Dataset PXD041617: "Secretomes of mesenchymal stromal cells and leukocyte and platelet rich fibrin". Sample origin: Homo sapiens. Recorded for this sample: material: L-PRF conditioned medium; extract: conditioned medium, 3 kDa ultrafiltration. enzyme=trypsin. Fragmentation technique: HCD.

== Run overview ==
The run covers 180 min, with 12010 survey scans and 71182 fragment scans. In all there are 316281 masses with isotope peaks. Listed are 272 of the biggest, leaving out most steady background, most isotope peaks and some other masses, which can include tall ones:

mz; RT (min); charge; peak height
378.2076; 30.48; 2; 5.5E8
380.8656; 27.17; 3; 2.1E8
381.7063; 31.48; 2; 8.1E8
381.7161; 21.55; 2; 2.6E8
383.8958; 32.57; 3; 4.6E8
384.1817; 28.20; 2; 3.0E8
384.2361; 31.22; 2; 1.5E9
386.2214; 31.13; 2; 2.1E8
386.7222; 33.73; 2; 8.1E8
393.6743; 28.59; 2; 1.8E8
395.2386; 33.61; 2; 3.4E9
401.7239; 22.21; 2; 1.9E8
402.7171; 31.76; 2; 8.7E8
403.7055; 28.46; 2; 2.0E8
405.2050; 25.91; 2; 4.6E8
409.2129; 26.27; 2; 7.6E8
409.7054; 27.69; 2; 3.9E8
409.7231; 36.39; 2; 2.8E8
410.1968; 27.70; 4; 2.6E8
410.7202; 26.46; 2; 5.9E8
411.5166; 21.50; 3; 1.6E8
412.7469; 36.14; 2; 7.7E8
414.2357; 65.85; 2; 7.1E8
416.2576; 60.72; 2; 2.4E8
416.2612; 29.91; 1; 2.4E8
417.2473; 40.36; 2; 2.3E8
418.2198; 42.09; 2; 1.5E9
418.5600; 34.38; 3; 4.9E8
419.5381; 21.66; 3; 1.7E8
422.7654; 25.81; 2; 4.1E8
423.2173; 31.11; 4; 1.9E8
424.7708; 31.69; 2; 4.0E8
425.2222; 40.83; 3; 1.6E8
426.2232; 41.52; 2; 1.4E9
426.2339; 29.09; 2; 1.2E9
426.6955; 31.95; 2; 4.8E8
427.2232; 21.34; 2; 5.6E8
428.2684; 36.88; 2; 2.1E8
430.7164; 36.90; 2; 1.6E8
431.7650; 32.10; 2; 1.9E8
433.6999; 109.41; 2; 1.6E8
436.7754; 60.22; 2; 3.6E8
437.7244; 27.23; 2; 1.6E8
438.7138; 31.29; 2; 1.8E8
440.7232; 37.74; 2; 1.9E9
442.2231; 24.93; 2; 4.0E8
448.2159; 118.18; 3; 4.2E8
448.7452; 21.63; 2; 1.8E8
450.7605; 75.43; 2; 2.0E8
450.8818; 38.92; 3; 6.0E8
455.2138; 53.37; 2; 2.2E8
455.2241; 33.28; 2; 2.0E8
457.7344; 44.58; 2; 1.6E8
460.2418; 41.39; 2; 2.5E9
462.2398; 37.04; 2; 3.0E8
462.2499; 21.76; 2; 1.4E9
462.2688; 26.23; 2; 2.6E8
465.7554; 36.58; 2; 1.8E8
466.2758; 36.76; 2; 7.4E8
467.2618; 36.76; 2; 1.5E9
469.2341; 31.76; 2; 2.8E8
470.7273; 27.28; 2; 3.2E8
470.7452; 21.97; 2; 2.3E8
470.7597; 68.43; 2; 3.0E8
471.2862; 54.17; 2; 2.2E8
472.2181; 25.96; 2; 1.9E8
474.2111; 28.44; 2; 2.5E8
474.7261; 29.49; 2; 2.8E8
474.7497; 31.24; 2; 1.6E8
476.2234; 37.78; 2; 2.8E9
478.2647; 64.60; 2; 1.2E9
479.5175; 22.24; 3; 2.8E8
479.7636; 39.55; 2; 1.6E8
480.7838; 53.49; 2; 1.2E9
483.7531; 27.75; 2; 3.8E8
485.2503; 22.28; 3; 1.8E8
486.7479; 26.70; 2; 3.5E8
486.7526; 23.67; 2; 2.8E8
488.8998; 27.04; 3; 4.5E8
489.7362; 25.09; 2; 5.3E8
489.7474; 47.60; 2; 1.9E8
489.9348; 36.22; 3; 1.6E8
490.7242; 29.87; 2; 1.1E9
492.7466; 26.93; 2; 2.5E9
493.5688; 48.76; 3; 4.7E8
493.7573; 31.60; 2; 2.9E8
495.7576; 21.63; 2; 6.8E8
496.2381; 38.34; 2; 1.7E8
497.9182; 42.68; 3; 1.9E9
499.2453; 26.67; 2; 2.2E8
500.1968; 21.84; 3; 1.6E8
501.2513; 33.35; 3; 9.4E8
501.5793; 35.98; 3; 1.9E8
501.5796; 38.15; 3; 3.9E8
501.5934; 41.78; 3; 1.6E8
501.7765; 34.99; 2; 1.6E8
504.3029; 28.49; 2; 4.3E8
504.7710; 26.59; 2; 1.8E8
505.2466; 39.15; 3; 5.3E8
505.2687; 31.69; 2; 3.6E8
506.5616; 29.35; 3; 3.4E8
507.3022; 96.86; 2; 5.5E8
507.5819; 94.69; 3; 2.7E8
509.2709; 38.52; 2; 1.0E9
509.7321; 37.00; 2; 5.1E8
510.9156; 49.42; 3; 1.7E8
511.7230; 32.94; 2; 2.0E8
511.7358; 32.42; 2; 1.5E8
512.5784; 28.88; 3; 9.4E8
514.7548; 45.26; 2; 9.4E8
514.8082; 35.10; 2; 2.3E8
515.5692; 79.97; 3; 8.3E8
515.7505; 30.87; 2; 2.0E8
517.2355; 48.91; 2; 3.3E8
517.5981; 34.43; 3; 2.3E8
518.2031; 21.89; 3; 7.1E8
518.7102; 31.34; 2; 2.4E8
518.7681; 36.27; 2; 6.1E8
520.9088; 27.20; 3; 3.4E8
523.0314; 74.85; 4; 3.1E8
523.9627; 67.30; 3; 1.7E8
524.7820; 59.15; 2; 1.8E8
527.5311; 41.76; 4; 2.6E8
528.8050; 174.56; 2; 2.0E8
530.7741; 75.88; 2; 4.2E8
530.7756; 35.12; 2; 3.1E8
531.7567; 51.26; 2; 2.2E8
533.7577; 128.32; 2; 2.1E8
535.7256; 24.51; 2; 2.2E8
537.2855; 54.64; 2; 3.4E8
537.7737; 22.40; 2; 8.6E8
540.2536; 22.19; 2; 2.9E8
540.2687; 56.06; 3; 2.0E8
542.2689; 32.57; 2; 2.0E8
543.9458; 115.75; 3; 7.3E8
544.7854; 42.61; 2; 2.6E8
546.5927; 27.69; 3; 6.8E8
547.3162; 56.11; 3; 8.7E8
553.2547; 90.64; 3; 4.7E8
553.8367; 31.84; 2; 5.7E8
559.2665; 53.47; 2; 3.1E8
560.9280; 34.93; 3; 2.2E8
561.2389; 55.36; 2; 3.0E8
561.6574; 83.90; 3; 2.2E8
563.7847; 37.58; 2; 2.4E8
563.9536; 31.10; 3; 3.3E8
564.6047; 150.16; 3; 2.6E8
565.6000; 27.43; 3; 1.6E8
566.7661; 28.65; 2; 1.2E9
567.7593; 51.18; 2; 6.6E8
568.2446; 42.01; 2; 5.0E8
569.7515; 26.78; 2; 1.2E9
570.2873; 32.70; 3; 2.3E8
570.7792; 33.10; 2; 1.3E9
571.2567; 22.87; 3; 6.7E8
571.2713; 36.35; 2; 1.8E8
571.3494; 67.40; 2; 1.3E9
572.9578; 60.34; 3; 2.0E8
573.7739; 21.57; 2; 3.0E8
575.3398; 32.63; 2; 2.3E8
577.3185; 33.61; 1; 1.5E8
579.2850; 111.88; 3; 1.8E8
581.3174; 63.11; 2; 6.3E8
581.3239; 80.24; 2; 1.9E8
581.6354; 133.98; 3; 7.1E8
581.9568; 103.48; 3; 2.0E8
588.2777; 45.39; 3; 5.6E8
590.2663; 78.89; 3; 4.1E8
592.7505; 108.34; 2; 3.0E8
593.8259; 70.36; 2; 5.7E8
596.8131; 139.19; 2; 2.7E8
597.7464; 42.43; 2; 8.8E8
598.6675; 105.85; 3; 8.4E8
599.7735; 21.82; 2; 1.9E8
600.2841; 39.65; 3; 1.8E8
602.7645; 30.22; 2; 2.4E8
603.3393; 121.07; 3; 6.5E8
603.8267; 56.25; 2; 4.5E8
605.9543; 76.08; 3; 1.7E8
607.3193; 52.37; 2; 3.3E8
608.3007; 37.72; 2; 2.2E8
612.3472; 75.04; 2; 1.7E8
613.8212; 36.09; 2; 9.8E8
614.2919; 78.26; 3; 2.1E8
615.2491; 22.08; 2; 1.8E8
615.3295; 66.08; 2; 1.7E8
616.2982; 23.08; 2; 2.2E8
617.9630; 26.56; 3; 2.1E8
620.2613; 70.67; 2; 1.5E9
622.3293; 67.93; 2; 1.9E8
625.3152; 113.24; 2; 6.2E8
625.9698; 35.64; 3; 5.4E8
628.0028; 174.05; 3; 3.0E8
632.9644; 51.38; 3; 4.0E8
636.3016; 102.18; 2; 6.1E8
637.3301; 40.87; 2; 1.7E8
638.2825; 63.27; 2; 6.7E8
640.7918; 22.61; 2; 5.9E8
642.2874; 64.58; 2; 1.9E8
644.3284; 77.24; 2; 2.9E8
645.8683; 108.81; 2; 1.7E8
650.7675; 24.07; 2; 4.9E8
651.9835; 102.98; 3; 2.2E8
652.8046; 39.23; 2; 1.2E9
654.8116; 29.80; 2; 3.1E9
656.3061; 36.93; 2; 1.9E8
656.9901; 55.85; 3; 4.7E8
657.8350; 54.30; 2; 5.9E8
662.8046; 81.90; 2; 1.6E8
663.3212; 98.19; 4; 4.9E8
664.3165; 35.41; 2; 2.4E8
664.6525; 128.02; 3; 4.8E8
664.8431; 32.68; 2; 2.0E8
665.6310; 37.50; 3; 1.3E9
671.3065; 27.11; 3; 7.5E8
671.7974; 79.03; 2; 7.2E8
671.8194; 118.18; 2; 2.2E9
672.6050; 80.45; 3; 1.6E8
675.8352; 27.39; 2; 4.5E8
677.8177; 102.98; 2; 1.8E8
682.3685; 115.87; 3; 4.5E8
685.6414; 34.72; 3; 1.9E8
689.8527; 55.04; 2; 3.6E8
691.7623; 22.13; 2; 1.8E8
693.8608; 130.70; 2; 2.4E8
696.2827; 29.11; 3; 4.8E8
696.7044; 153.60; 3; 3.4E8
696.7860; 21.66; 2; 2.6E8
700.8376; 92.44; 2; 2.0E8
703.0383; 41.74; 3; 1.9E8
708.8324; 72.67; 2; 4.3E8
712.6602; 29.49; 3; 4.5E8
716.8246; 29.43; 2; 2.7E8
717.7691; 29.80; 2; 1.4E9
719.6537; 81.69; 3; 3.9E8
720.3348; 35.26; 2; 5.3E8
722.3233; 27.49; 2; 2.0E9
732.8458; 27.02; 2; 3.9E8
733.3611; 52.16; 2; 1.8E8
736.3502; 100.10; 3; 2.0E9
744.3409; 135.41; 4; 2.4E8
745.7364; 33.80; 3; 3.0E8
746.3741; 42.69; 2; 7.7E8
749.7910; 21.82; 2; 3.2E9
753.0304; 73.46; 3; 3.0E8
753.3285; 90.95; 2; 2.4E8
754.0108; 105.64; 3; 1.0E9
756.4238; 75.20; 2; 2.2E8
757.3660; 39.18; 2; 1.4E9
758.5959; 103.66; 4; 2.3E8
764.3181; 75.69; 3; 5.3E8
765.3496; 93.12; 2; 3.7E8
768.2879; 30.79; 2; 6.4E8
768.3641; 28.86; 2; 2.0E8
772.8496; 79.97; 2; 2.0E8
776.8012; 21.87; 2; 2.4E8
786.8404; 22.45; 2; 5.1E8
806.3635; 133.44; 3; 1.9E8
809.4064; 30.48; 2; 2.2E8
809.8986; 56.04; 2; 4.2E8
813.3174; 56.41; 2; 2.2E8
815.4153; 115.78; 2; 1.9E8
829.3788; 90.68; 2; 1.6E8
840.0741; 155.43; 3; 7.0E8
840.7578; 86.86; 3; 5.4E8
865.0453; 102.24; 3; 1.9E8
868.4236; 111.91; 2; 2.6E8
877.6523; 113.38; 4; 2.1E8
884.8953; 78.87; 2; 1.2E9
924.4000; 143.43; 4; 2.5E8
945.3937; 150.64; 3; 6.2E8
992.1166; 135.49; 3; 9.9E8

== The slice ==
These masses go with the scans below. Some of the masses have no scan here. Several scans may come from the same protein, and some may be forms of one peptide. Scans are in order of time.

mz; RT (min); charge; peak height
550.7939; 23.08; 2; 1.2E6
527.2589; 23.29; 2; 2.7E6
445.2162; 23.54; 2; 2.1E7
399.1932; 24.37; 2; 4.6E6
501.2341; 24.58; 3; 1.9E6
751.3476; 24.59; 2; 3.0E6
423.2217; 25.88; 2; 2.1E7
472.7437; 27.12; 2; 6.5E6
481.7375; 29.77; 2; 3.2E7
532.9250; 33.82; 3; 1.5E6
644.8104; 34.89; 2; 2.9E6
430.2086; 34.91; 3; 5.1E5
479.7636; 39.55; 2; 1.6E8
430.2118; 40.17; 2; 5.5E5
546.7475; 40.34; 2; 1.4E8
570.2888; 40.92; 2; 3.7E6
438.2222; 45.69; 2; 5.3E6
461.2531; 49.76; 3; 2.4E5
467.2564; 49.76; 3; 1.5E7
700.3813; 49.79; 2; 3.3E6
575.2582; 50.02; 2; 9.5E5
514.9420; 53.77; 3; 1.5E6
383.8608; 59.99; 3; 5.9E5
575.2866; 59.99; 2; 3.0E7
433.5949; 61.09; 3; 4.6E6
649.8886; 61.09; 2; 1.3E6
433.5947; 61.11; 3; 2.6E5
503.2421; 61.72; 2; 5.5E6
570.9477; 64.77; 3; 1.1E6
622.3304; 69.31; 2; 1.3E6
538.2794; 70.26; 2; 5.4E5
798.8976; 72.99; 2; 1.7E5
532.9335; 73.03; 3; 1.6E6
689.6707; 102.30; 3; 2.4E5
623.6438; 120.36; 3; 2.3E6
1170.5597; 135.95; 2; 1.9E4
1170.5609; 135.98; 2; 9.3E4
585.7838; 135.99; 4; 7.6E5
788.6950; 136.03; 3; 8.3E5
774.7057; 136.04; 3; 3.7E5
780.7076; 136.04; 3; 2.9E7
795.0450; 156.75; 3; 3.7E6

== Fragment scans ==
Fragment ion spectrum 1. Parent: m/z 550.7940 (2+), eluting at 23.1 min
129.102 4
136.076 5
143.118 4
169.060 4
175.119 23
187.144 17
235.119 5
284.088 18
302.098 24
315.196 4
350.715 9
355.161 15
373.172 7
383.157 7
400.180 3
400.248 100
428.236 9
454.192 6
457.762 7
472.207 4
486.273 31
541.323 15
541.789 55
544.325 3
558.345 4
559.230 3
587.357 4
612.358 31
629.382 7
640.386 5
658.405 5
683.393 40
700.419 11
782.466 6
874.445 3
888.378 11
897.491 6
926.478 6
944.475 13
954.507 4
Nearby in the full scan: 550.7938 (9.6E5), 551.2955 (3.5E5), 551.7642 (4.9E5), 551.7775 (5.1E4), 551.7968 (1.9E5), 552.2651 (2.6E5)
Ion assignments: y1 175.119, y4 558.345, y5 629.382, y5++ 315.196, y6 700.419, y6++ 350.715, y7++ 400.248, y8++ 457.762, y9++ 486.273, b3 302.098, b5 472.207, b9 926.478, y3-NH3 428.236, y4-NH3 541.323, y5-NH3 612.358, y6-NH3 683.393, y7-NH3 782.466, y8-NH3 897.491, y9-NH3 954.507, b2-H2O 169.060, b3-H2O 284.088, b4-H2O 383.157, b5-H2O 454.192, prec-H2O++ 541.789
Leading candidate: EGDVAALNRR [99%]

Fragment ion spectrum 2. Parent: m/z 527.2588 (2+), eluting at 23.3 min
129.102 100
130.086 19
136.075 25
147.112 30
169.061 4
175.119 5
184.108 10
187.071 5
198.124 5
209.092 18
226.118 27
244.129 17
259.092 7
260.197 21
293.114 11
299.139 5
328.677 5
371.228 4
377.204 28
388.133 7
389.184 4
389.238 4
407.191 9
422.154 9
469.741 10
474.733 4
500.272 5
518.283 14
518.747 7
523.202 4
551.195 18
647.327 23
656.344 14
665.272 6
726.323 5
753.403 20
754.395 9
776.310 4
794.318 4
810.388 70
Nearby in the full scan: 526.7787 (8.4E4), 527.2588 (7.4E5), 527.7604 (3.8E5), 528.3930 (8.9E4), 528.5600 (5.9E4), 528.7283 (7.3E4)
Ion assignments: y1 147.112, y2 260.197, y3 389.238, y4 518.283, y5 647.327, y6 810.388, y7++ 469.741, b2 244.129, b3 407.191, b5 665.272, b6 794.318, y1-H2O 129.102, y1-NH3 130.086, y3-H2O 371.228, y4-H2O 500.272, b2-H2O 226.118, b3-H2O 389.184, b6-H2O 776.310, prec-NH3++ 518.747, int EE 259.092, int YE 293.114, int EEE 388.133, int YEE 422.154, int YEEE 551.195, immonium Y 136.075
Leading candidate: DKYEEEIK [99%]

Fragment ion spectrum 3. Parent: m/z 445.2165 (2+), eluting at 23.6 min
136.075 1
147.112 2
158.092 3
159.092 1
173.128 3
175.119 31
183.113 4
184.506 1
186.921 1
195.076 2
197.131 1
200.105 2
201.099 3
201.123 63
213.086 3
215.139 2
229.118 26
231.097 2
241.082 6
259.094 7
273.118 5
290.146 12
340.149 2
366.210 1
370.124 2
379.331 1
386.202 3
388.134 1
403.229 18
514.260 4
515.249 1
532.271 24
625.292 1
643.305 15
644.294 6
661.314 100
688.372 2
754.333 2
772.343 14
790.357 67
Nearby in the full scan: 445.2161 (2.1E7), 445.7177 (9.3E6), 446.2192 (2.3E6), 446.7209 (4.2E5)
Ion assignments: y1 175.119, y2 290.146, y3 403.229, y4 532.271, y5 661.314, y6 790.357, b2 229.118, y1-NH3 158.092, y2-NH3 273.118, y3-NH3 386.202, y4-H2O 514.260, y4-NH3 515.249, y5-H2O 643.305, y5-NH3 644.294, y6-H2O 772.343, b3-H2O 340.149, a2 201.123, int EE-CO 231.097, int EE-H2O 241.082, int EE 259.094, int EEE-H2O 370.124, int EEE 388.134
Leading candidate: VEEELDR [99%]

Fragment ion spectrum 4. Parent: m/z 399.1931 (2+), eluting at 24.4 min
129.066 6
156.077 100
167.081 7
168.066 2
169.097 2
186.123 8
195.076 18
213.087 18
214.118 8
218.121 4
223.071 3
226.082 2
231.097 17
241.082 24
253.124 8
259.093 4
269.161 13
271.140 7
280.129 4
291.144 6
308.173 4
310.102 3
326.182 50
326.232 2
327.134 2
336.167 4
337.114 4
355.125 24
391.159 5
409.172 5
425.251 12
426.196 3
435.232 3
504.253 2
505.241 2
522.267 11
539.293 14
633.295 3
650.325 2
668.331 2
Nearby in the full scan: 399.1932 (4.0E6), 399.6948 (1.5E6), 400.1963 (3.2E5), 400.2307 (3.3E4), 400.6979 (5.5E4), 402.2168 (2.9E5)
Ion assignments: y1 156.077, y2 269.161, y3 326.182, y4 425.251, y5 539.293, y6 668.331, b2 259.093, y3-H2O 308.173, y5-NH3 522.267, y6-H2O 650.325, b2-H2O 241.082, b3-H2O 355.125, a2 231.097, int NV-CO 186.123, int NV 214.118, int NVG 271.140
Leading candidate: EENVGLH [99%]

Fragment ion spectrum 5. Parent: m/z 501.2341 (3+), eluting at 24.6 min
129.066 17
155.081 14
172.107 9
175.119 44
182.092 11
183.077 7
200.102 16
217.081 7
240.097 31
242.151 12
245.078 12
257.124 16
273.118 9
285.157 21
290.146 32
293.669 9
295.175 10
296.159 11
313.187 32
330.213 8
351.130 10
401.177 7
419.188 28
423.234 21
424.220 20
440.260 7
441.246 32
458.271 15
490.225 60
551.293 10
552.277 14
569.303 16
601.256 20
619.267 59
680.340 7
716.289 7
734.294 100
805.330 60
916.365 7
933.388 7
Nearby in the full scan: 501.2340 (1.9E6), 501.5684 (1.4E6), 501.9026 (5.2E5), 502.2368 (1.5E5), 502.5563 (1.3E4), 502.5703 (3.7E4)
Ion assignments: y1 175.119, y2 290.146, y3 419.188, y4 490.225, y5 619.267, y6 734.294, y7 805.330, y8 933.388, b2 200.102, b3 313.187, b4 441.246, b5 569.303, y2-NH3 273.118, y3-H2O 401.177, y5-H2O 601.256, y6-H2O 716.289, y8-NH3 916.365, b2-H2O 182.092, b2-NH3 183.077, b3-H2O 295.175, b3-NH3 296.159, b4-H2O 423.234, b4-NH3 424.220, b5-H2O 551.293, b5-NH3 552.277, b6-NH3 680.340, a2 172.107, int DE-CO 217.081, int LQ 242.151, int DE 245.078, int QQ 257.124
Leading candidate: QALQQQADEAEDR [99%]

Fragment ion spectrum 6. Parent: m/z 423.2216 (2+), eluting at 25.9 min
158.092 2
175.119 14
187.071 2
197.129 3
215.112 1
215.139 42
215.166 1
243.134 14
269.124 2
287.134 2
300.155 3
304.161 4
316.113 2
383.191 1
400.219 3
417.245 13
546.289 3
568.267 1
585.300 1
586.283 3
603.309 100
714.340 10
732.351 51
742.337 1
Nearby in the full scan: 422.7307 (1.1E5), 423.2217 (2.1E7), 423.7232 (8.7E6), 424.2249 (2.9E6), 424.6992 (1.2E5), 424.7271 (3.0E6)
Ion assignments: y1 175.119, y2 304.161, y3 417.245, y4 546.289, y5 603.309, y6 732.351, b2 243.134, b3 300.155, y1-NH3 158.092, y2-NH3 287.134, y3-NH3 400.219, y5-H2O 585.300, y5-NH3 586.283, y6-H2O 714.340, a2 215.139, int EG 187.071, int EGE 316.113
Leading candidate: LEGELER [99%]

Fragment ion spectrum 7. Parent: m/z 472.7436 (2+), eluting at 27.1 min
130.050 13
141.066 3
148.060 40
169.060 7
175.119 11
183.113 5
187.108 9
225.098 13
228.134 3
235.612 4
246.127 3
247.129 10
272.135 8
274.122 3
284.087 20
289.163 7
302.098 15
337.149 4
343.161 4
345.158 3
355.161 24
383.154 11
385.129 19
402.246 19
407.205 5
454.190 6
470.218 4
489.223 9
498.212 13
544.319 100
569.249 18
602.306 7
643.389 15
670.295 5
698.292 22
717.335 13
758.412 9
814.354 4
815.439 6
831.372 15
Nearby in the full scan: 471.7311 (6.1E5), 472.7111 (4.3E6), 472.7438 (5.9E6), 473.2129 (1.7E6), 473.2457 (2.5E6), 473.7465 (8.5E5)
Relative to scan 1, this peptide measures about 156.10 Da lighter. Shared peaks include that scan's b3 and y1. Shifted by that mass: that scan's y4 to 402.246 (y3 here), y6 to 544.319 (y5 here).
Ion assignments: y1 175.119, y2 289.163, y3 402.246, y5 544.319, y6 643.389, y7 758.412, y8 815.439, b3 302.098, y2-NH3 272.135, b2-H2O 169.060, b3-H2O 284.087, b4-H2O 383.154, b5-H2O 454.190, int LN 228.134, int GDVA 343.161
Leading candidate: EGDVAALNR [99%]

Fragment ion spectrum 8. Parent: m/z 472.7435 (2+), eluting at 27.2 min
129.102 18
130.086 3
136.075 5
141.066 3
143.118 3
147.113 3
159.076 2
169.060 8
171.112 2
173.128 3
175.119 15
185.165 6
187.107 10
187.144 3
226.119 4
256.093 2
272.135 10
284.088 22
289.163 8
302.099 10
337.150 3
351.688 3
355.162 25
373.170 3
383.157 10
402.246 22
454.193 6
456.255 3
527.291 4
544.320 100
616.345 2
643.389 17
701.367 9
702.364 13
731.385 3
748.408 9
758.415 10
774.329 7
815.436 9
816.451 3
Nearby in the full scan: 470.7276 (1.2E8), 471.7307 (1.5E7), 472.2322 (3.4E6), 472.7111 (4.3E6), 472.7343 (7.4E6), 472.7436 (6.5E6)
Same precursor as scan 7 and at about the same time. The peaks in common include scan 7's b3, y1, y2, y3, y5, y6, y7 and y8.
Ion assignments: y1 175.119, y2 289.163, y3 402.246, y5 544.320, y6 643.389, y7 758.415, y8 815.436, b3 302.099, y2-NH3 272.135, y4-NH3 456.255, y5-NH3 527.291, b2-H2O 169.060, b3-H2O 284.088, b4-H2O 383.157, b5-H2O 454.193, a2 159.076, int VA-CO 143.118, int VA 171.112
Leading candidate: EGDVAALNR [99%]

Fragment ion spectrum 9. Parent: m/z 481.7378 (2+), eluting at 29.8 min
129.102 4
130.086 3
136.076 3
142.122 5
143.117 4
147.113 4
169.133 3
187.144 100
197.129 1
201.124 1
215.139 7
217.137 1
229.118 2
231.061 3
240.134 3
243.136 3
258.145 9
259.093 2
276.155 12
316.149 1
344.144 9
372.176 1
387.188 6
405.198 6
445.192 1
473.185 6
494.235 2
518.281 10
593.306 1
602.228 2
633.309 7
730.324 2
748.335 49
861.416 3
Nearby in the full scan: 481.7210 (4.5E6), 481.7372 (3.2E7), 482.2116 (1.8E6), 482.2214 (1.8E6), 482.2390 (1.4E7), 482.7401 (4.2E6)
Ion assignments: y1 147.113, y2 276.155, y3 405.198, y4 518.281, y5 633.309, y6 748.335, y7 861.416, b2 215.139, b4 445.192, y1-H2O 129.102, y1-NH3 130.086, y2-H2O 258.145, y3-H2O 387.188, y6-H2O 730.324, b2-H2O 197.129, a2 187.144, int ID-CO 201.124, int ID 229.118, int DD 231.061, int LE 243.136, int EE 259.093, int IDD 344.144, int LEE 372.176, int DDLE 473.185
Leading candidate: TIDDLEEK [99%]

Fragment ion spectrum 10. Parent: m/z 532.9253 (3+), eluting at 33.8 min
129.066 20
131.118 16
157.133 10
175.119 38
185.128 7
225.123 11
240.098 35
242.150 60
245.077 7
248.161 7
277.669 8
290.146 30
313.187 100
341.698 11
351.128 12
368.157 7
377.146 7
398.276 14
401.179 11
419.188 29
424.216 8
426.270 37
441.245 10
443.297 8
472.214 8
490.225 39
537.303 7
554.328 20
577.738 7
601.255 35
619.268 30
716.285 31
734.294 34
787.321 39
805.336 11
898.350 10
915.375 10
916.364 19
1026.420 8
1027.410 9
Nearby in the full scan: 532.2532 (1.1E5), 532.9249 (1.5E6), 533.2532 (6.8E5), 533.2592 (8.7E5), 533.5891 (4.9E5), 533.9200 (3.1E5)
Ion assignments: -
Leading candidate: no confident match

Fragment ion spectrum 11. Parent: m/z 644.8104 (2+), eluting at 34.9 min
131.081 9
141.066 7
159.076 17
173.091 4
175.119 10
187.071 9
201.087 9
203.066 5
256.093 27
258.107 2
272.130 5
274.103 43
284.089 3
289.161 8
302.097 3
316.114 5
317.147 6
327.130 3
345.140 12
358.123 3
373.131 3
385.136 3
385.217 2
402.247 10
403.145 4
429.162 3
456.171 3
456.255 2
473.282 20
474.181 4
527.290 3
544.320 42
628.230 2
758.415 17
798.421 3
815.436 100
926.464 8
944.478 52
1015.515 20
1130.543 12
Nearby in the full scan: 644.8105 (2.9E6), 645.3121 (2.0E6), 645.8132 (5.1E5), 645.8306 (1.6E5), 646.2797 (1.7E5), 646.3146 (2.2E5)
Compared with scan 7, the neutral mass is about 344.13 Da heavier. Shared peaks include scan 7's y1, y2, y3, y5, y7 and y8.
Ion assignments: y1 175.119, y2 289.161, y3 402.247, y4 473.282, y5 544.320, y7 758.415, y8 815.436, y9 944.478, y10 1015.515, y11 1130.543, b2 159.076, b3 274.103, b4 345.140, b5 474.181, y3-NH3 385.217, y4-NH3 456.255, y5-NH3 527.290, y9-H2O 926.464, b2-H2O 141.066, b3-H2O 256.093, b4-H2O 327.130, b5-H2O 456.171, a2 131.081, a4 317.147, int AE-CO 173.091, int DA 187.071, int AE 201.087, int SD 203.066, int AEG 258.107, int EGD-H2O 284.089, int EGD 302.097, int DAE 316.114, int SDAE 403.145
Leading candidate: ASDAEGDVAALNR [99%]

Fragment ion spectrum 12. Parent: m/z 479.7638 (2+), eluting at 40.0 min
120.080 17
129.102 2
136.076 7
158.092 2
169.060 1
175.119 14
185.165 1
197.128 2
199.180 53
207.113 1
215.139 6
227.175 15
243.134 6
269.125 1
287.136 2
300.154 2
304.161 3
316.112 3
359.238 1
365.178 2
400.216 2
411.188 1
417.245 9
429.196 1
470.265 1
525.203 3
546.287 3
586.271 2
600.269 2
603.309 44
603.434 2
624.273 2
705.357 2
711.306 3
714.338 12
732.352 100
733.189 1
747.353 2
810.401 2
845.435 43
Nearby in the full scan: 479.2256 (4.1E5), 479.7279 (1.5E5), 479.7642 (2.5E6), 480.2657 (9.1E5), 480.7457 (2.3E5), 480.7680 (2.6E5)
Relative to scan 6, the neutral mass is about 113.08 Da heavier. Shared peaks include scan 6's y1, y2, y3, y4, y5 and y6.
Ion assignments: y1 175.119, y2 304.161, y3 417.245, y4 546.287, y5 603.309, y6 732.352, y7 845.435, b2 227.175, y1-NH3 158.092, y2-NH3 287.136, y3-NH3 400.216, y6-H2O 714.338, a2 199.180, int LE-CO 215.139, int LE 243.134, int LEG 300.154, int EGE 316.112, int LEGE 429.196
Leading candidate: ILEGELER [99%]

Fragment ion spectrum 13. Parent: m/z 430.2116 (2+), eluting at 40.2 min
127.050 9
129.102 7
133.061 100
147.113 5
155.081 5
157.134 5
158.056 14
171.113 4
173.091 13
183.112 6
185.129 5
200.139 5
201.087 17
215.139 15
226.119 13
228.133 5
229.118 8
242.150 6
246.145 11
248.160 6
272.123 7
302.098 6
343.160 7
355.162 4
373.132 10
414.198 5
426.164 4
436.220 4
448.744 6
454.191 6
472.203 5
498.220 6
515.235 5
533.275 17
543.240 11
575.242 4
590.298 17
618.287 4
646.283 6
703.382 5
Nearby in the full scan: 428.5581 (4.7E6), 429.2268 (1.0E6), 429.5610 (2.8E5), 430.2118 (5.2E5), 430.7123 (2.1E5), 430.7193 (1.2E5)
Ion assignments: y1 133.061, y2 246.145, b2 201.087, b4 373.132, b5 472.203, b6 543.240, y2-H2O 228.133, y2-NH3 229.118, b5-H2O 454.191, a2 173.091, int AL-CO 157.134, int VA 171.113, int AL 185.129, int VAA 242.150, int GDV 272.123, int EGD 302.098, int GDVA 343.160
Leading candidate: AEGDVAALN [99%]

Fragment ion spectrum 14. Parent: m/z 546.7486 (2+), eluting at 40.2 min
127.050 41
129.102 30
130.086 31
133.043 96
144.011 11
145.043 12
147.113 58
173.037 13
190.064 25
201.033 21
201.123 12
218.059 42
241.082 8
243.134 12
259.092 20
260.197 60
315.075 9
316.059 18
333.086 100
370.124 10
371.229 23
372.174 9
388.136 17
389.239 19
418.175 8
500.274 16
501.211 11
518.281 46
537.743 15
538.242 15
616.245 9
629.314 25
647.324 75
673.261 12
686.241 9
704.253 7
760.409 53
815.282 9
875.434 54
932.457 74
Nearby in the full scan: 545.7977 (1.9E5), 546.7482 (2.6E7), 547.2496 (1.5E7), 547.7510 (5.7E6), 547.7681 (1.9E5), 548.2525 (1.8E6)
Ion assignments: y1 147.113, y2 260.197, y3 389.239, y4 518.281, y5 647.324, y6 760.409, y7 875.434, y8 932.457, b2 218.059, b3 333.086, b6 704.253, y1-H2O 129.102, y1-NH3 130.086, y3-H2O 371.229, y4-H2O 500.274, y5-H2O 629.314, b3-H2O 315.075, b6-H2O 686.241, b7-H2O 815.282, a1 133.043, a2 190.064, prec-H2O++ 537.743, int EE-H2O 241.082, int LE 243.134, int EE 259.092, int EEE-H2O 370.124, int LEE 372.174, int EEE 388.136, prec-H2O++ isotope 538.242
Leading candidate: C(cam)GDLEEELK [99%]

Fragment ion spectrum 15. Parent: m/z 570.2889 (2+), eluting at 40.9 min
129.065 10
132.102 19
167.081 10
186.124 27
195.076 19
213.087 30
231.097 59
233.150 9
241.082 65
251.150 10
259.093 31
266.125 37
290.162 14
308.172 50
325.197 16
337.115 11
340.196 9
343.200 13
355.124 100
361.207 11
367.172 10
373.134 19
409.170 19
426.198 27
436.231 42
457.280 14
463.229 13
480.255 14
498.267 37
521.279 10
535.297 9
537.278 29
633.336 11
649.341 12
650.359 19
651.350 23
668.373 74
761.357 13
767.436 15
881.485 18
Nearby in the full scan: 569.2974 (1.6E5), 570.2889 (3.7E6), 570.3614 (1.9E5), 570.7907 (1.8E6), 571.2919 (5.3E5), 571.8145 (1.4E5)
Compared with scan 4, this peptide measures about 342.19 Da heavier. Recurring here: scan 4's b2. Moved by the same mass: that scan's y1 to 498.267 (y4 here), y3 to 668.373 (y6 here), y4 to 767.436 (y7 here), y5 to 881.485 (y8 here).
Ion assignments: y1 132.102, y2 233.150, y3 361.207, y4 498.267, y6 668.373, y7 767.436, y8 881.485, b2 259.093, b3 373.134, y3-H2O 343.200, y4-H2O 480.255, y6-H2O 650.359, y6-NH3 651.350, b2-H2O 241.082, b3-H2O 355.124, b7-H2O 761.357, a2 231.097, int LH 251.150, int HQ 266.125, int GLH 308.172, int HQT 367.172, int GLHQ 436.231
Leading candidate: EENVGLHQTL [99%]

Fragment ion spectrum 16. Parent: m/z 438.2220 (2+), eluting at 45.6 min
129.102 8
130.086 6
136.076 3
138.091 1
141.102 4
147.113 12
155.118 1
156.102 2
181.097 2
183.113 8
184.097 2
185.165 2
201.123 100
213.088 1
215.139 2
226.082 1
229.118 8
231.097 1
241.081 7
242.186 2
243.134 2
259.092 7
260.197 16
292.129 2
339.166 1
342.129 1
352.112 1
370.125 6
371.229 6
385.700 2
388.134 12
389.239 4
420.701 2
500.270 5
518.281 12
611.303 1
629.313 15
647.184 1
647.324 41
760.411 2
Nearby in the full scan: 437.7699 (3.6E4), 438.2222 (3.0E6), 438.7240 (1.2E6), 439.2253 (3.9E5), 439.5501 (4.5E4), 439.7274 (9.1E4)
Compared with scan 14, this peptide measures about 217.05 Da lighter. Recurring here: scan 14's y1, y2, y3, y4, y5 and y6.
Ion assignments: y1 147.113, y2 260.197, y3 389.239, y4 518.281, y5 647.324, y6 760.411, b2 229.118, y1-H2O 129.102, y1-NH3 130.086, y2-H2O 242.186, y3-H2O 371.229, y4-H2O 500.270, y5-H2O 629.313, a2 201.123, int LE-CO 215.139, int EE-CO 231.097, int EE-H2O 241.081, int LE 243.134, int EE 259.092, int EEE-H2O 370.125, int EEE 388.134
Leading candidate: DLEEELK [99%]

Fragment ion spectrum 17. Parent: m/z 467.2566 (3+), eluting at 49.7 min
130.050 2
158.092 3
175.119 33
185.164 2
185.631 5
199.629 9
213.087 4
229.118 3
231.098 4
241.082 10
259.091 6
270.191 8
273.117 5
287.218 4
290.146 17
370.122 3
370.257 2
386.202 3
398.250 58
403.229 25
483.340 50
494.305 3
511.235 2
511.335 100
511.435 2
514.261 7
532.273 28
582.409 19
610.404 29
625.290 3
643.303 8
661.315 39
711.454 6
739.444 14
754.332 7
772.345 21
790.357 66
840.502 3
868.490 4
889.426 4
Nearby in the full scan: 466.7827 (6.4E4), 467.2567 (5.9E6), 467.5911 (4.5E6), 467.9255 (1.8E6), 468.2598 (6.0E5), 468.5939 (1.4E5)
Against scan 3, the neutral mass is about 510.33 Da heavier. Recurring here: scan 3's y1, y2, y3, y4, y5 and y6. Moved by the same mass: scan 3's b2 to 739.444 (b6 here).
Ion assignments: y1 175.119, y2 290.146, y3 403.229, y4 532.273, y5 661.315, y6 790.357, y7 889.426, b2 270.191, b3 398.250, b3++ 199.629, b4 511.335, b5 610.404, b6 739.444, b7 868.490, y1-NH3 158.092, y2-NH3 273.117, y3-NH3 386.202, y4-H2O 514.261, y5-H2O 643.303, y6-H2O 772.345, b4-NH3 494.305, a3 370.257, a4 483.340, a5 582.409, a6 711.454, int VE 229.118, int EE-CO 231.098, int EE-H2O 241.082, int EE 259.091
Leading candidate: RIQLVEEELDR [99%]

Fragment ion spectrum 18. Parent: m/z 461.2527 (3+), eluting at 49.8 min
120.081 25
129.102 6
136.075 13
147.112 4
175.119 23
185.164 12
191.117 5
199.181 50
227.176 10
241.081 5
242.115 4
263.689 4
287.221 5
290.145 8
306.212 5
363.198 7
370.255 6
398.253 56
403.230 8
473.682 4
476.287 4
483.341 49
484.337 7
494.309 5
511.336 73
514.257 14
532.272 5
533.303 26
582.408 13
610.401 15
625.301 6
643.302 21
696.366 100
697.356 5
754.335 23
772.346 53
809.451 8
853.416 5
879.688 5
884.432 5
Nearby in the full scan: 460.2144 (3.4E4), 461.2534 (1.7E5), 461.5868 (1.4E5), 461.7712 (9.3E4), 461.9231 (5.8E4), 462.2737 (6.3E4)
Compared with scan 17, this peptide measures about 18.01 Da lighter. The peaks in common include scan 17's b3, b4, b5, y1, y2, y3 and y4. Shifted by that mass: that scan's y5 to 643.302, y6 to 772.346.
Ion assignments: y1 175.119, y2 290.145, y3 403.230, y4 532.272, y5 643.302, y6 772.346, b3 398.253, b4 511.336, b5 610.401, y4-H2O 514.257, y5-H2O 625.301, y6-H2O 754.335, y7-H2O 853.416, b3-NH3++ 191.117, b4-NH3 494.309, a3 370.255, a4 483.341, a5 582.408, int EE(-h2o) 241.081
Leading candidate: RIQLVEE(-h2o)ELDR [65%] or RIQLVEEE(-h2o)LDR [20%]
The fragments leave the site open.

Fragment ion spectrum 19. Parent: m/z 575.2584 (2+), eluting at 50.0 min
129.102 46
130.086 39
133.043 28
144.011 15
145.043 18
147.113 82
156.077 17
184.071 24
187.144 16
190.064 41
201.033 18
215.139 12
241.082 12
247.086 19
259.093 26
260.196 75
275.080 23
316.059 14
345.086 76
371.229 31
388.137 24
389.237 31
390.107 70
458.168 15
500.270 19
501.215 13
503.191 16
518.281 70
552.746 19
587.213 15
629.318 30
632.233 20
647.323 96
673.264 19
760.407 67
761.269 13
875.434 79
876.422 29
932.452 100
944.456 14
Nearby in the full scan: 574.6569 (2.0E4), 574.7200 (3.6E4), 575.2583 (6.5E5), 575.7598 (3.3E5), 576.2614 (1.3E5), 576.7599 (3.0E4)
Relative to scan 14, this peptide measures about 57.02 Da heavier. Shared peaks include scan 14's y1, y2, y3, y4, y5, y6, y7 and y8. Shifted by that mass: that scan's b2 to 275.080, b3 to 390.107, b6 to 761.269.
Ion assignments: y1 147.113, y2 260.196, y3 389.237, y4 518.281, y5 647.323, y6 760.407, y7 875.434, y8 932.452, b2 275.080, b3 390.107, b4 503.191, b5 632.233, b6 761.269, y1-H2O 129.102, y1-NH3 130.086, y3-H2O 371.229, y4-H2O 500.270, y5-H2O 629.318, a1 190.064, a2 247.086, int EE-H2O 241.082, int EE 259.093, int EEE 388.137, int LEEE 501.215, immonium C(cam) 133.043
Leading candidate: (cam)-C(cam)GDLEEELK [90%]

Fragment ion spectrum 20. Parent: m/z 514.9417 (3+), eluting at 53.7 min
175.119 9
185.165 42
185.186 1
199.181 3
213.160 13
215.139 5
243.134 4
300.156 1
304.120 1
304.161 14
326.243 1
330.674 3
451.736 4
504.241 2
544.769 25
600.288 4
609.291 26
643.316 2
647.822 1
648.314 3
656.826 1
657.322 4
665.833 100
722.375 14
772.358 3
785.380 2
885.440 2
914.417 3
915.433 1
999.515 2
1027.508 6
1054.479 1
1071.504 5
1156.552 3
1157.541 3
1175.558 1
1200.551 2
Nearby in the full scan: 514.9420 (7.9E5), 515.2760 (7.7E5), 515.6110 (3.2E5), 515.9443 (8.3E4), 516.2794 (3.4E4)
Ion assignments: y1 175.119, y2 304.161, y4 504.241, y5++ 330.674, y7++ 451.736, y9++ 544.769, y10++ 609.291, y11++ 665.833, y12++ 722.375, b2 213.160, b3 326.243, y5-NH3 643.316, y6-NH3 772.358, y7-NH3 885.440, y9-NH3 1071.504, y10-NH3 1200.551, y10-H2O++ 600.288, y11-H2O++ 656.826, y11-NH3++ 657.322, a2 185.165, int LE-CO 215.139, int LE 243.134, int LEG 300.156
Leading candidate: VILEGELERAEER [99%]

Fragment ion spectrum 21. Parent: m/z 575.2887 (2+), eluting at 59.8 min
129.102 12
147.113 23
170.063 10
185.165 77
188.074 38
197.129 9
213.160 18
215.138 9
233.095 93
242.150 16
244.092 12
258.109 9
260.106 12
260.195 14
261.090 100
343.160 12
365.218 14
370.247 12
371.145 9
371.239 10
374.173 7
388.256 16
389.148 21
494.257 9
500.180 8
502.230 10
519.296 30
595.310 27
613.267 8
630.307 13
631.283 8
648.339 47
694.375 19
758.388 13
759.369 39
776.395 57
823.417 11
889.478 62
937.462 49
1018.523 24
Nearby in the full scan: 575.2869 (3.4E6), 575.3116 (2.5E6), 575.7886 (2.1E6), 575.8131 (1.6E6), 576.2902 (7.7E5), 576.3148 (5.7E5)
Ion assignments: y1 147.113, y2 260.195, y3 388.256, y4 519.296, y5 648.339, y6 776.395, y7 889.478, y8 1018.523, b2 261.090, b3 374.173, b4 502.230, y1-H2O 129.102, y3-H2O 370.247, y6-H2O 758.388, y6-NH3 759.369, b5-H2O 613.267, a2 233.095, int LQ 242.150, int QE 258.109, int MQ 260.106, int QEM 389.148
Leading candidate: MELQEMQLK [50%] or MEIQEMQLK [50%]
I/L variants: identical fragment masses.

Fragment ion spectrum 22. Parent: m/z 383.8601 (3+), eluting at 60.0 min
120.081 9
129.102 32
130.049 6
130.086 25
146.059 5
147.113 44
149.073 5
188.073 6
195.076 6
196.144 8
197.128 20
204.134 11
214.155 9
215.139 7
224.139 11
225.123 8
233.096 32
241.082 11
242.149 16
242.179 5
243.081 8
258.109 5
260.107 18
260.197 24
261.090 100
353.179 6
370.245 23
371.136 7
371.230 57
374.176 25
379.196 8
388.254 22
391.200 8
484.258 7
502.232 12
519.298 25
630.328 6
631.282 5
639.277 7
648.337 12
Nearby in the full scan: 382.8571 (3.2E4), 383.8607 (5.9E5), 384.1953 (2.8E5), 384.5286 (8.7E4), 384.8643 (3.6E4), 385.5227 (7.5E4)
Ion assignments: y1 147.113, y2 260.197, y3 388.254, y4 519.298, y5 648.337, b2 261.090, b3 374.176, b4 502.232, b5 631.282, y1-H2O 129.102, y1-NH3 130.086, y3-H2O 370.245, y3-NH3 371.230, y5-H2O 630.328, b2-H2O 243.081, a2 233.096, int LQ-CO 214.155, int LQ 242.149, int QE 258.109, int MQ 260.107
Leading candidate: MELQEMQLK [50%] or MEIQEMQLK [50%]
I/L variants: identical fragment masses.

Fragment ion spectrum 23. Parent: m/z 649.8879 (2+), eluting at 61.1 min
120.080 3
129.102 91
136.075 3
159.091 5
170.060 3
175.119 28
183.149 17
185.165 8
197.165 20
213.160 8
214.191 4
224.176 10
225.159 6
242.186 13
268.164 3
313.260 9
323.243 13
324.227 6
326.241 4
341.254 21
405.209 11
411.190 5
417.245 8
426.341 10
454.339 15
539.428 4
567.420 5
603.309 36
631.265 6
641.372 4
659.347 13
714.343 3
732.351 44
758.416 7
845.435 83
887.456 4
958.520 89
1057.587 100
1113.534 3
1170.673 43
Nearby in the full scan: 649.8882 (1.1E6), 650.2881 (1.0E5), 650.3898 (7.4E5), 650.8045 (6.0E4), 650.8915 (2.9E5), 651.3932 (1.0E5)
Compared with scan 12, the neutral mass is about 340.25 Da heavier. Shared peaks include that scan's y1, y3, y5, y6 and y7. Shifted by that mass: scan 12's b2 to 567.420 (b5 here).
Ion assignments: y1 175.119, y3 417.245, y5 603.309, y6 732.351, y7 845.435, y8 958.520, y9 1057.587, y10 1170.673, b2 242.186, b3 341.254, b4 454.339, b5 567.420, y6-H2O 714.343, b2-H2O 224.176, b2-NH3 225.159, b3-H2O 323.243, b3-NH3 324.227, a2 214.191, a3 313.260, a4 426.341, a5 539.428, prec-NH3++ 641.372, int LV-CO 185.165, int LV 213.160, int LVI 326.241
Leading candidate: KLVILEGELER [99%]

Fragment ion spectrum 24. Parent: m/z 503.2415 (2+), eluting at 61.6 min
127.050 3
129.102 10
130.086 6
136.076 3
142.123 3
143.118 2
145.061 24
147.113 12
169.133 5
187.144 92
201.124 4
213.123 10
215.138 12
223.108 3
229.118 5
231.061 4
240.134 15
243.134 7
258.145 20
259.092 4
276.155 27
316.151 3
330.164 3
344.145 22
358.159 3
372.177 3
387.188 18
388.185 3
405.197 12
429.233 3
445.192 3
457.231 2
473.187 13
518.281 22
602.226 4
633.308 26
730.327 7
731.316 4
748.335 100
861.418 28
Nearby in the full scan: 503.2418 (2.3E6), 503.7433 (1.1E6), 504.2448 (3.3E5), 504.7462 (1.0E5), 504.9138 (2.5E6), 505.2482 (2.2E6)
Relative to scan 9, this peptide measures about 43.01 Da heavier. Recurring here: that scan's y1, y2, y3, y4, y5, y6 and y7. Shifted by that mass: scan 9's b2 to 258.145.
Ion assignments: y1 147.113, y2 276.155, y3 405.197, y4 518.281, y5 633.308, y6 748.335, y7 861.418, b1 145.061, b2 258.145, b6 730.327, y1-H2O 129.102, y1-NH3 130.086, y3-H2O 387.188, b2-H2O 240.134, int ID-CO 201.124, int LE-CO 215.138, int ID 229.118, int DD 231.061, int LE 243.134, int EE 259.092, int IDD 344.145, int DLE 358.159, int LEE 372.177, int IDDL 457.231, int DDLE 473.187
Leading candidate: (carb)-TIDDLEEK [80%]

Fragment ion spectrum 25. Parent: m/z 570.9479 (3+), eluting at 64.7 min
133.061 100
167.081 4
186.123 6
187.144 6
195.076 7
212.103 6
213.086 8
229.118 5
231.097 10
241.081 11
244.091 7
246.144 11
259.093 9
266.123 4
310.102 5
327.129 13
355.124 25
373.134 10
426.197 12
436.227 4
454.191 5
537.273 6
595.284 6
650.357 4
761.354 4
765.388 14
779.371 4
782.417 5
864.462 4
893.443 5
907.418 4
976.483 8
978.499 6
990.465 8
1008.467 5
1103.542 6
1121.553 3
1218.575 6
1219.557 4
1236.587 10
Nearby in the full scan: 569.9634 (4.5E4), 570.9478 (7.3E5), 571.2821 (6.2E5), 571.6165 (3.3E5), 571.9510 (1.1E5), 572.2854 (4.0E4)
Ion assignments: y1 133.061, y2 246.144, b2 259.093, b3 373.134, b7 779.371, b8 907.418, b9 1008.467, b10 1121.553, b11 1236.587, y2-NH3 229.118, b2-H2O 241.081, b3-H2O 355.124, b4-H2O 454.191, b7-H2O 761.354, b9-H2O 990.465, b10-H2O 1103.542, b11-H2O 1218.575, b11-NH3 1219.557, a2 231.097, int EN 244.091, int HQ 266.123, int GLHQ 436.227
Leading candidate: EENVGLHQTLDQTLN [99%]

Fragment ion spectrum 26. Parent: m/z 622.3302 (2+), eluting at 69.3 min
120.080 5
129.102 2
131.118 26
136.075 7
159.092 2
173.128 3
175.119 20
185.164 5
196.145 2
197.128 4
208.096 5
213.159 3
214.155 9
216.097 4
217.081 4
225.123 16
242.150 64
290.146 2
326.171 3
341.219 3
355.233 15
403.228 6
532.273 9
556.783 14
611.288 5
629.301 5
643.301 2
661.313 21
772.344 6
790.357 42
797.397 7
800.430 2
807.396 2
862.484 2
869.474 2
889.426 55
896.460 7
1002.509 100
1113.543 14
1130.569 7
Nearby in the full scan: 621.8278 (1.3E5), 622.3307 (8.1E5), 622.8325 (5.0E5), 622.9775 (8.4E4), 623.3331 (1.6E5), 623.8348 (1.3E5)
Against scan 17, the neutral mass is about 156.10 Da lighter. Recurring here: that scan's y1, y2, y3, y4, y5, y6 and y7. Shifted by that mass: that scan's b3 to 242.150 (b2 here), b4 to 355.233 (b3 here).
Ion assignments: y1 175.119, y2 290.146, y3 403.228, y4 532.273, y5 661.313, y6 790.357, y7 889.426, y8 1002.509, y9 1130.569, b2 242.150, b3 355.233, y5-H2O 643.301, y6-H2O 772.344, y9-NH3 1113.543, y9-H2O++ 556.783, b2-NH3 225.123, a2 214.155, int LV-CO 185.164, int LV 213.159, int QLV 341.219
Leading candidate: IQLVEEELDR [99%]

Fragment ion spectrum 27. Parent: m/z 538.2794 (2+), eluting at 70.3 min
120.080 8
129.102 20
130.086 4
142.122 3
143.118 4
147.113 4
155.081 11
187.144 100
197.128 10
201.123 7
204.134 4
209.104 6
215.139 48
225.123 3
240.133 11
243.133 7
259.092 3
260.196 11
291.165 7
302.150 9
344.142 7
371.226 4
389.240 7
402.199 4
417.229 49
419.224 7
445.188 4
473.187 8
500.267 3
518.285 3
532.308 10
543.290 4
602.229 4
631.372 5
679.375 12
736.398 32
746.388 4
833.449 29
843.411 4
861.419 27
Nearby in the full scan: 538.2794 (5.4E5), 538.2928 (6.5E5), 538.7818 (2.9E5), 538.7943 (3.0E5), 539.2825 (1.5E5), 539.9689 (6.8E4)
Against scan 9, the neutral mass is about 113.08 Da heavier. The peaks in common include that scan's b2 and b4. Shifted by that mass: that scan's y1 to 260.196 (y2 here), y2 to 389.240 (y3 here), y3 to 518.285 (y4 here), y4 to 631.372 (y5 here), y5 to 746.388 (y6 here).
Ion assignments: y2 260.196, y3 389.240, y4 518.285, y5 631.372, y6 746.388, y7 861.419, b2 215.139, b4 445.188, y3-H2O 371.226, y4-H2O 500.267, y7-H2O 843.411, b2-H2O 197.128, a2 187.144, int LE-H2O 225.123, int LE 243.133, int EE 259.092, int IDD 344.142, int DDLE 473.187
Leading candidate: TIDDLEEKL [99%]

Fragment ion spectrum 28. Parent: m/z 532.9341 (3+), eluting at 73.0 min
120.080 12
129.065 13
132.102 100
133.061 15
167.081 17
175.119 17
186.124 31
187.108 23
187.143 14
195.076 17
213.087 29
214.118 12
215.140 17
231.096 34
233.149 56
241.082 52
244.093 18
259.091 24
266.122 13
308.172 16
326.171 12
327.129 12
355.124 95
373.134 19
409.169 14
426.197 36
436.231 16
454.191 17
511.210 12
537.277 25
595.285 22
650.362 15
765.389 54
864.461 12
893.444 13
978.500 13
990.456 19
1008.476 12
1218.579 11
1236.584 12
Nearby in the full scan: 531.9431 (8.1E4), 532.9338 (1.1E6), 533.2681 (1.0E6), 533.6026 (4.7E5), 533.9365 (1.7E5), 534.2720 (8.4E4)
Compared with scan 25, this peptide measures about 114.04 Da lighter. Shared peaks include scan 25's b2, b3, b9 and b11. Moved by the same mass: that scan's y2 to 132.102 (y1 here).
Ion assignments: y1 132.102, y2 233.149, b2 259.091, b3 373.134, b9 1008.476, b11 1236.584, y2-H2O 215.140, b2-H2O 241.082, b3-H2O 355.124, b4-H2O 454.191, b5-H2O 511.210, b9-H2O 990.456, b11-H2O 1218.579, a2 231.096, int NV-CO 186.124, int NV 214.118, int EN 244.093, int HQ 266.122, int GLH 308.172, int GLHQ 436.231
Leading candidate: EENVGLHQTLDQTL [90%]

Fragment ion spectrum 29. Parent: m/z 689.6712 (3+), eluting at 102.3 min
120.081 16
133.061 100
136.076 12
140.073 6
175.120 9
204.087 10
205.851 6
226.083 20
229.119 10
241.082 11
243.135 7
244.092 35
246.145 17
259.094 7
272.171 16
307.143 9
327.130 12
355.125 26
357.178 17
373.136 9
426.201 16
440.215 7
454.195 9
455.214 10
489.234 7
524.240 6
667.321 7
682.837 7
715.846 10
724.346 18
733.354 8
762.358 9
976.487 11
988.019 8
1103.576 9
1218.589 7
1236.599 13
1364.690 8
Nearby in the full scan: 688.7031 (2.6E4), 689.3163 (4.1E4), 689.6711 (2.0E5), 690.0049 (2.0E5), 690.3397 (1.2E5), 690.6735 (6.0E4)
Compared with scan 25, this peptide measures about 356.17 Da heavier. The peaks in common include that scan's b2, b3, b11, y1 and y2.
Ion assignments: y1 133.061, y2 246.145, y4 489.234, b2 259.094, b3 373.136, b11 1236.599, b12++ 682.837, b13++ 733.354, y2-NH3 229.119, y3-H2O 357.178, b2-H2O 241.082, b3-H2O 355.125, b4-H2O 454.195, b7-NH3 762.358, b10-H2O 1103.576, b11-H2O 1218.589, b13-H2O++ 724.346, int EN-H2O 226.083, int EL 243.135, int EN 244.092
Leading candidate: EENVGLHQTLDQTLNELN [90%]

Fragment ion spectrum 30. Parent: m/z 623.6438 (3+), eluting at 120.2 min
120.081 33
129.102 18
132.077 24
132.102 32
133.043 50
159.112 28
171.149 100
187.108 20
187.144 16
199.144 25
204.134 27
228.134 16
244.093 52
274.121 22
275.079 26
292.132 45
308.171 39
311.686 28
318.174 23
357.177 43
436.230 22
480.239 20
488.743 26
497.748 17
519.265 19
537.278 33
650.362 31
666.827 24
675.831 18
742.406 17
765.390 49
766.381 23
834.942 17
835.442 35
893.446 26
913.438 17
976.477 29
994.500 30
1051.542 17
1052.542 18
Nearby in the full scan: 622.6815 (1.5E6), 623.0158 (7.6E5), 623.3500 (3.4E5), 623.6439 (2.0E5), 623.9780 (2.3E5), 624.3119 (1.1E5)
Ion assignments: y1 132.102, y2 292.132, y4 519.265, y8 976.477, b3 308.171, b4 436.230, b5 537.278, b6 650.362, b7 765.390, b8 893.446, b9 994.500, b9++ 497.748, b12++ 675.831, y2-H2O 274.121, b9-H2O++ 488.743, b12-H2O++ 666.827, int LDQ 357.177, immonium C(cam) 133.043
Leading candidate: GLHQTLDQTLNELNC(cam)I [99%]

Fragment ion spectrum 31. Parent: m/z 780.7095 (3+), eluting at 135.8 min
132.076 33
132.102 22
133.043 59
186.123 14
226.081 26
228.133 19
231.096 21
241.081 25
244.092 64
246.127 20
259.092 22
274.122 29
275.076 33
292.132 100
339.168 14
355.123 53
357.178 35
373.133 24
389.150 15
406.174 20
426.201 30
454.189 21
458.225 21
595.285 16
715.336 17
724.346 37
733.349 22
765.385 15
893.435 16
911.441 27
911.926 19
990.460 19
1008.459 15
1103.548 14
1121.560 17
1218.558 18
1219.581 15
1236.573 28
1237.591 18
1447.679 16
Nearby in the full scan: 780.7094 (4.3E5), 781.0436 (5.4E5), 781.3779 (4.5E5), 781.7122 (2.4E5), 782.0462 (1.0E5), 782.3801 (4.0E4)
Compared with scan 29, this peptide measures about 273.11 Da heavier. The peaks in common include scan 29's b2, b3, b11 and b13++. Moved by the same mass: that scan's y1 to 406.174 (y3 here).
Ion assignments: y1 132.102, y2 292.132, y3 406.174, y10 1219.581, b2 259.092, b3 373.133, b9 1008.459, b10 1121.560, b11 1236.573, b13++ 733.349, b16++ 911.441, y2-H2O 274.122, y3-NH3 389.150, b2-H2O 241.081, b3-H2O 355.123, b4-H2O 454.189, b9-H2O 990.460, b10-H2O 1103.548, b11-H2O 1218.558, b13-H2O 1447.679, b13-H2O++ 724.346, a2 231.096, int EN-H2O 226.081, int LN 228.133, int EN 244.092, int LDQ 357.178, int QTLD 458.225, immonium C(cam) 133.043
Leading candidate: EENVGLHQTLDQTLNELNC(cam)I [99%]

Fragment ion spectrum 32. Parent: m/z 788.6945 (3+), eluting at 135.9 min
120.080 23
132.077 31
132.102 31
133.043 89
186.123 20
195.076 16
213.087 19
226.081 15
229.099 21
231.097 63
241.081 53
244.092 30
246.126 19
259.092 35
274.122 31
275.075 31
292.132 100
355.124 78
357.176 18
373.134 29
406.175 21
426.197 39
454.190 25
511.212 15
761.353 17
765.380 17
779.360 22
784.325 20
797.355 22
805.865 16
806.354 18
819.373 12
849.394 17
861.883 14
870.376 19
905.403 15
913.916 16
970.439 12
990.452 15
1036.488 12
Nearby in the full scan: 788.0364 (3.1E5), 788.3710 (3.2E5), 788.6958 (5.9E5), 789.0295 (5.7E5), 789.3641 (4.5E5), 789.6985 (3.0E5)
Ion assignments: y1 132.102, y2 292.132, y3 406.175, y14++ 861.883, b2 259.092, b3 373.134, b7 779.360, y2-H2O 274.122, b2-H2O 241.081, b3-H2O 355.124, b4-H2O 454.190, b5-H2O 511.212, b7-H2O 761.353, b9-H2O 990.452, a2 231.097, int EN-H2O 226.081, int EN 244.092, int LNE 357.176, immonium C(cam) 133.043
Leading candidate: EENVGLHQTLDQTLNELNC(cam)I and an aluminium ion in place of three protons (+23.958 Da), position not fixed by the fragments [40%]

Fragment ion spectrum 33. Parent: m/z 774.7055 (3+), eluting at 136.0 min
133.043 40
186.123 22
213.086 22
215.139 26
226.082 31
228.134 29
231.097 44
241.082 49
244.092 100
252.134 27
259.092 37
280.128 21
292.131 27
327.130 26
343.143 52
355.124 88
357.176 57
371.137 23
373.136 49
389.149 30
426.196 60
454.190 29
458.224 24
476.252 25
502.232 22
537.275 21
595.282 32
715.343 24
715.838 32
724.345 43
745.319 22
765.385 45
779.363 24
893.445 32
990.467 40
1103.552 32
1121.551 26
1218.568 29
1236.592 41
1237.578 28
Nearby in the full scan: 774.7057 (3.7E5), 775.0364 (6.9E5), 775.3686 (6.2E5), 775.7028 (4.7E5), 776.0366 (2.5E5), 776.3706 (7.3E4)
Ion assignments: -
Leading candidate: no peptide assigned

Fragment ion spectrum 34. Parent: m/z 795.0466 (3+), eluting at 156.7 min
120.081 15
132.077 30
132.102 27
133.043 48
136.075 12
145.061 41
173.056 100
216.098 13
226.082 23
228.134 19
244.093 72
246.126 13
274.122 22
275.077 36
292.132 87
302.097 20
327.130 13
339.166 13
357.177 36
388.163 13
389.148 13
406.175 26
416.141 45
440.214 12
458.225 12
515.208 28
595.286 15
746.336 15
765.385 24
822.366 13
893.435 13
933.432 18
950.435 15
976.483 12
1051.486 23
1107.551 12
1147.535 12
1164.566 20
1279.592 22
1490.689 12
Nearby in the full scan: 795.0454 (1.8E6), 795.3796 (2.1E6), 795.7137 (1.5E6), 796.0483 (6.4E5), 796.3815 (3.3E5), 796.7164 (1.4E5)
Compared with scan 31, the neutral mass is about 43.01 Da heavier. The peaks in common include scan 31's y1, y2 and y3. Moved by the same mass: scan 31's b2 to 302.097, b3 to 416.141, b9 to 1051.486, b10 to 1164.566, b11 to 1279.592.
Ion assignments: y1 132.102, y2 292.132, y3 406.175, y8 976.483, b1 173.056, b2 302.097, b3 416.141, b4 515.208, b7 822.366, b8 950.435, b9 1051.486, b10 1164.566, b11 1279.592, y2-H2O 274.122, y3-H2O 388.163, y3-NH3 389.148, b10-NH3 1147.535, b13-H2O 1490.689, b13-NH3++ 746.336, a1 145.061, int EN-CO 216.098, int EN-H2O 226.082, int LN 228.134, int EN 244.093, int LDQ 357.177, int QTLD 458.225, immonium C(cam) 133.043
Leading candidate: (carb)-EENVGLHQTLDQTLNELNC(cam)I [90%]

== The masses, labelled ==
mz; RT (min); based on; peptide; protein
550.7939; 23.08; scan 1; EGDVAALNRR; TPM4
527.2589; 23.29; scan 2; DKYEEEIK; TPM4 (or a close relative)
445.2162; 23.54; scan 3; VEEELDR; TPM4 (or a close relative)
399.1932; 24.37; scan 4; EENVGLH; TPM4 (or a close relative)
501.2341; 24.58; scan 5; QALQQQADEAEDR; TPM4
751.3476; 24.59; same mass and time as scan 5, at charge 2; QALQQQADEAEDR; TPM4
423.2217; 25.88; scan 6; LEGELER; TPM4 (or a close relative)
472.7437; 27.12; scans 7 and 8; EGDVAALNR; TPM4
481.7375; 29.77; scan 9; TIDDLEEK; TPM4
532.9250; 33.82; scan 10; unknown; -
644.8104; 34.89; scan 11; ASDAEGDVAALNR; a variant or close relative of TPM4
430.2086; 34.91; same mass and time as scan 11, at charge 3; ASDAEGDVAALNR; a variant or close relative of TPM4
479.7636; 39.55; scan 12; ILEGELER; TPM4 (or a close relative)
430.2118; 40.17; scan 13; AEGDVAALN; TPM4
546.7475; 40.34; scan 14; C(cam)GDLEEELK; TPM4 (or a close relative)
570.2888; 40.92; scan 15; EENVGLHQTL; TPM4
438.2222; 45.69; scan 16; DLEEELK; TPM4 (or a close relative)
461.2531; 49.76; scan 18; RIQLVEE(-h2o)ELDR (site uncertain); TPM4 (or a close relative)
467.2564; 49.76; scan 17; RIQLVEEELDR; TPM4 (or a close relative)
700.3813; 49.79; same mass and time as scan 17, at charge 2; RIQLVEEELDR; TPM4 (or a close relative)
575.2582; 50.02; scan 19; (cam)-C(cam)GDLEEELK; TPM4 (or a close relative)
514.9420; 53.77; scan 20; VILEGELERAEER; TPM4
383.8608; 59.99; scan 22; MELQEMQLK (I or L uncertain); TPM4 (or a close relative)
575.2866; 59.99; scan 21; MELQEMQLK (I or L uncertain); TPM4 (or a close relative)
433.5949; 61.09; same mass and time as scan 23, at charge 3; KLVILEGELER; TPM4 (or a close relative)
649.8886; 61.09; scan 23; KLVILEGELER; TPM4 (or a close relative)
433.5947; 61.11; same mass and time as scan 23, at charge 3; KLVILEGELER; TPM4 (or a close relative)
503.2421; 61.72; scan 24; (carb)-TIDDLEEK (uncertain); TPM4, if the peptide is right
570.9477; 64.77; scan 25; EENVGLHQTLDQTLN; TPM4
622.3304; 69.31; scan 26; IQLVEEELDR; TPM4 (or a close relative)
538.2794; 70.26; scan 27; TIDDLEEKL; TPM4
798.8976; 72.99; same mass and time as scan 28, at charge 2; EENVGLHQTLDQTL; TPM4
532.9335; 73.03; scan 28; EENVGLHQTLDQTL; TPM4
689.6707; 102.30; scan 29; EENVGLHQTLDQTLNELN; TPM4
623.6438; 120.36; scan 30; GLHQTLDQTLNELNC(cam)I; TPM4
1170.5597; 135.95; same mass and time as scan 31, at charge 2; EENVGLHQTLDQTLNELNC(cam)I; TPM4
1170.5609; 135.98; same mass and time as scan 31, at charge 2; EENVGLHQTLDQTLNELNC(cam)I; TPM4
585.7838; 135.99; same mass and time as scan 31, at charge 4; EENVGLHQTLDQTLNELNC(cam)I; TPM4
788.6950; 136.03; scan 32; EENVGLHQTLDQTLNELNC(cam)I plus an aluminium ion in place of three protons (+23.958 Da), site not determined (only a guess); TPM4, if the peptide is right
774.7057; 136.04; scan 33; unknown; -
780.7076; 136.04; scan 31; EENVGLHQTLDQTLNELNC(cam)I; TPM4
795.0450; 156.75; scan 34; (carb)-EENVGLHQTLDQTLNELNC(cam)I; TPM4

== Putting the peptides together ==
- Scans 1, 2, 3, 4, 5, 6, 7, 8, 9, 11, 12, 13, 14, 15, 16, 17, 18, 19, 20, 21, 22, 23, 25, 26, 27, 28, 29, 30, 31 and 34: 25 peptides of Tropomyosin alpha-4 chain (TPM4, P67936) or of its close relatives. Scans 24 and 32 may belong here too.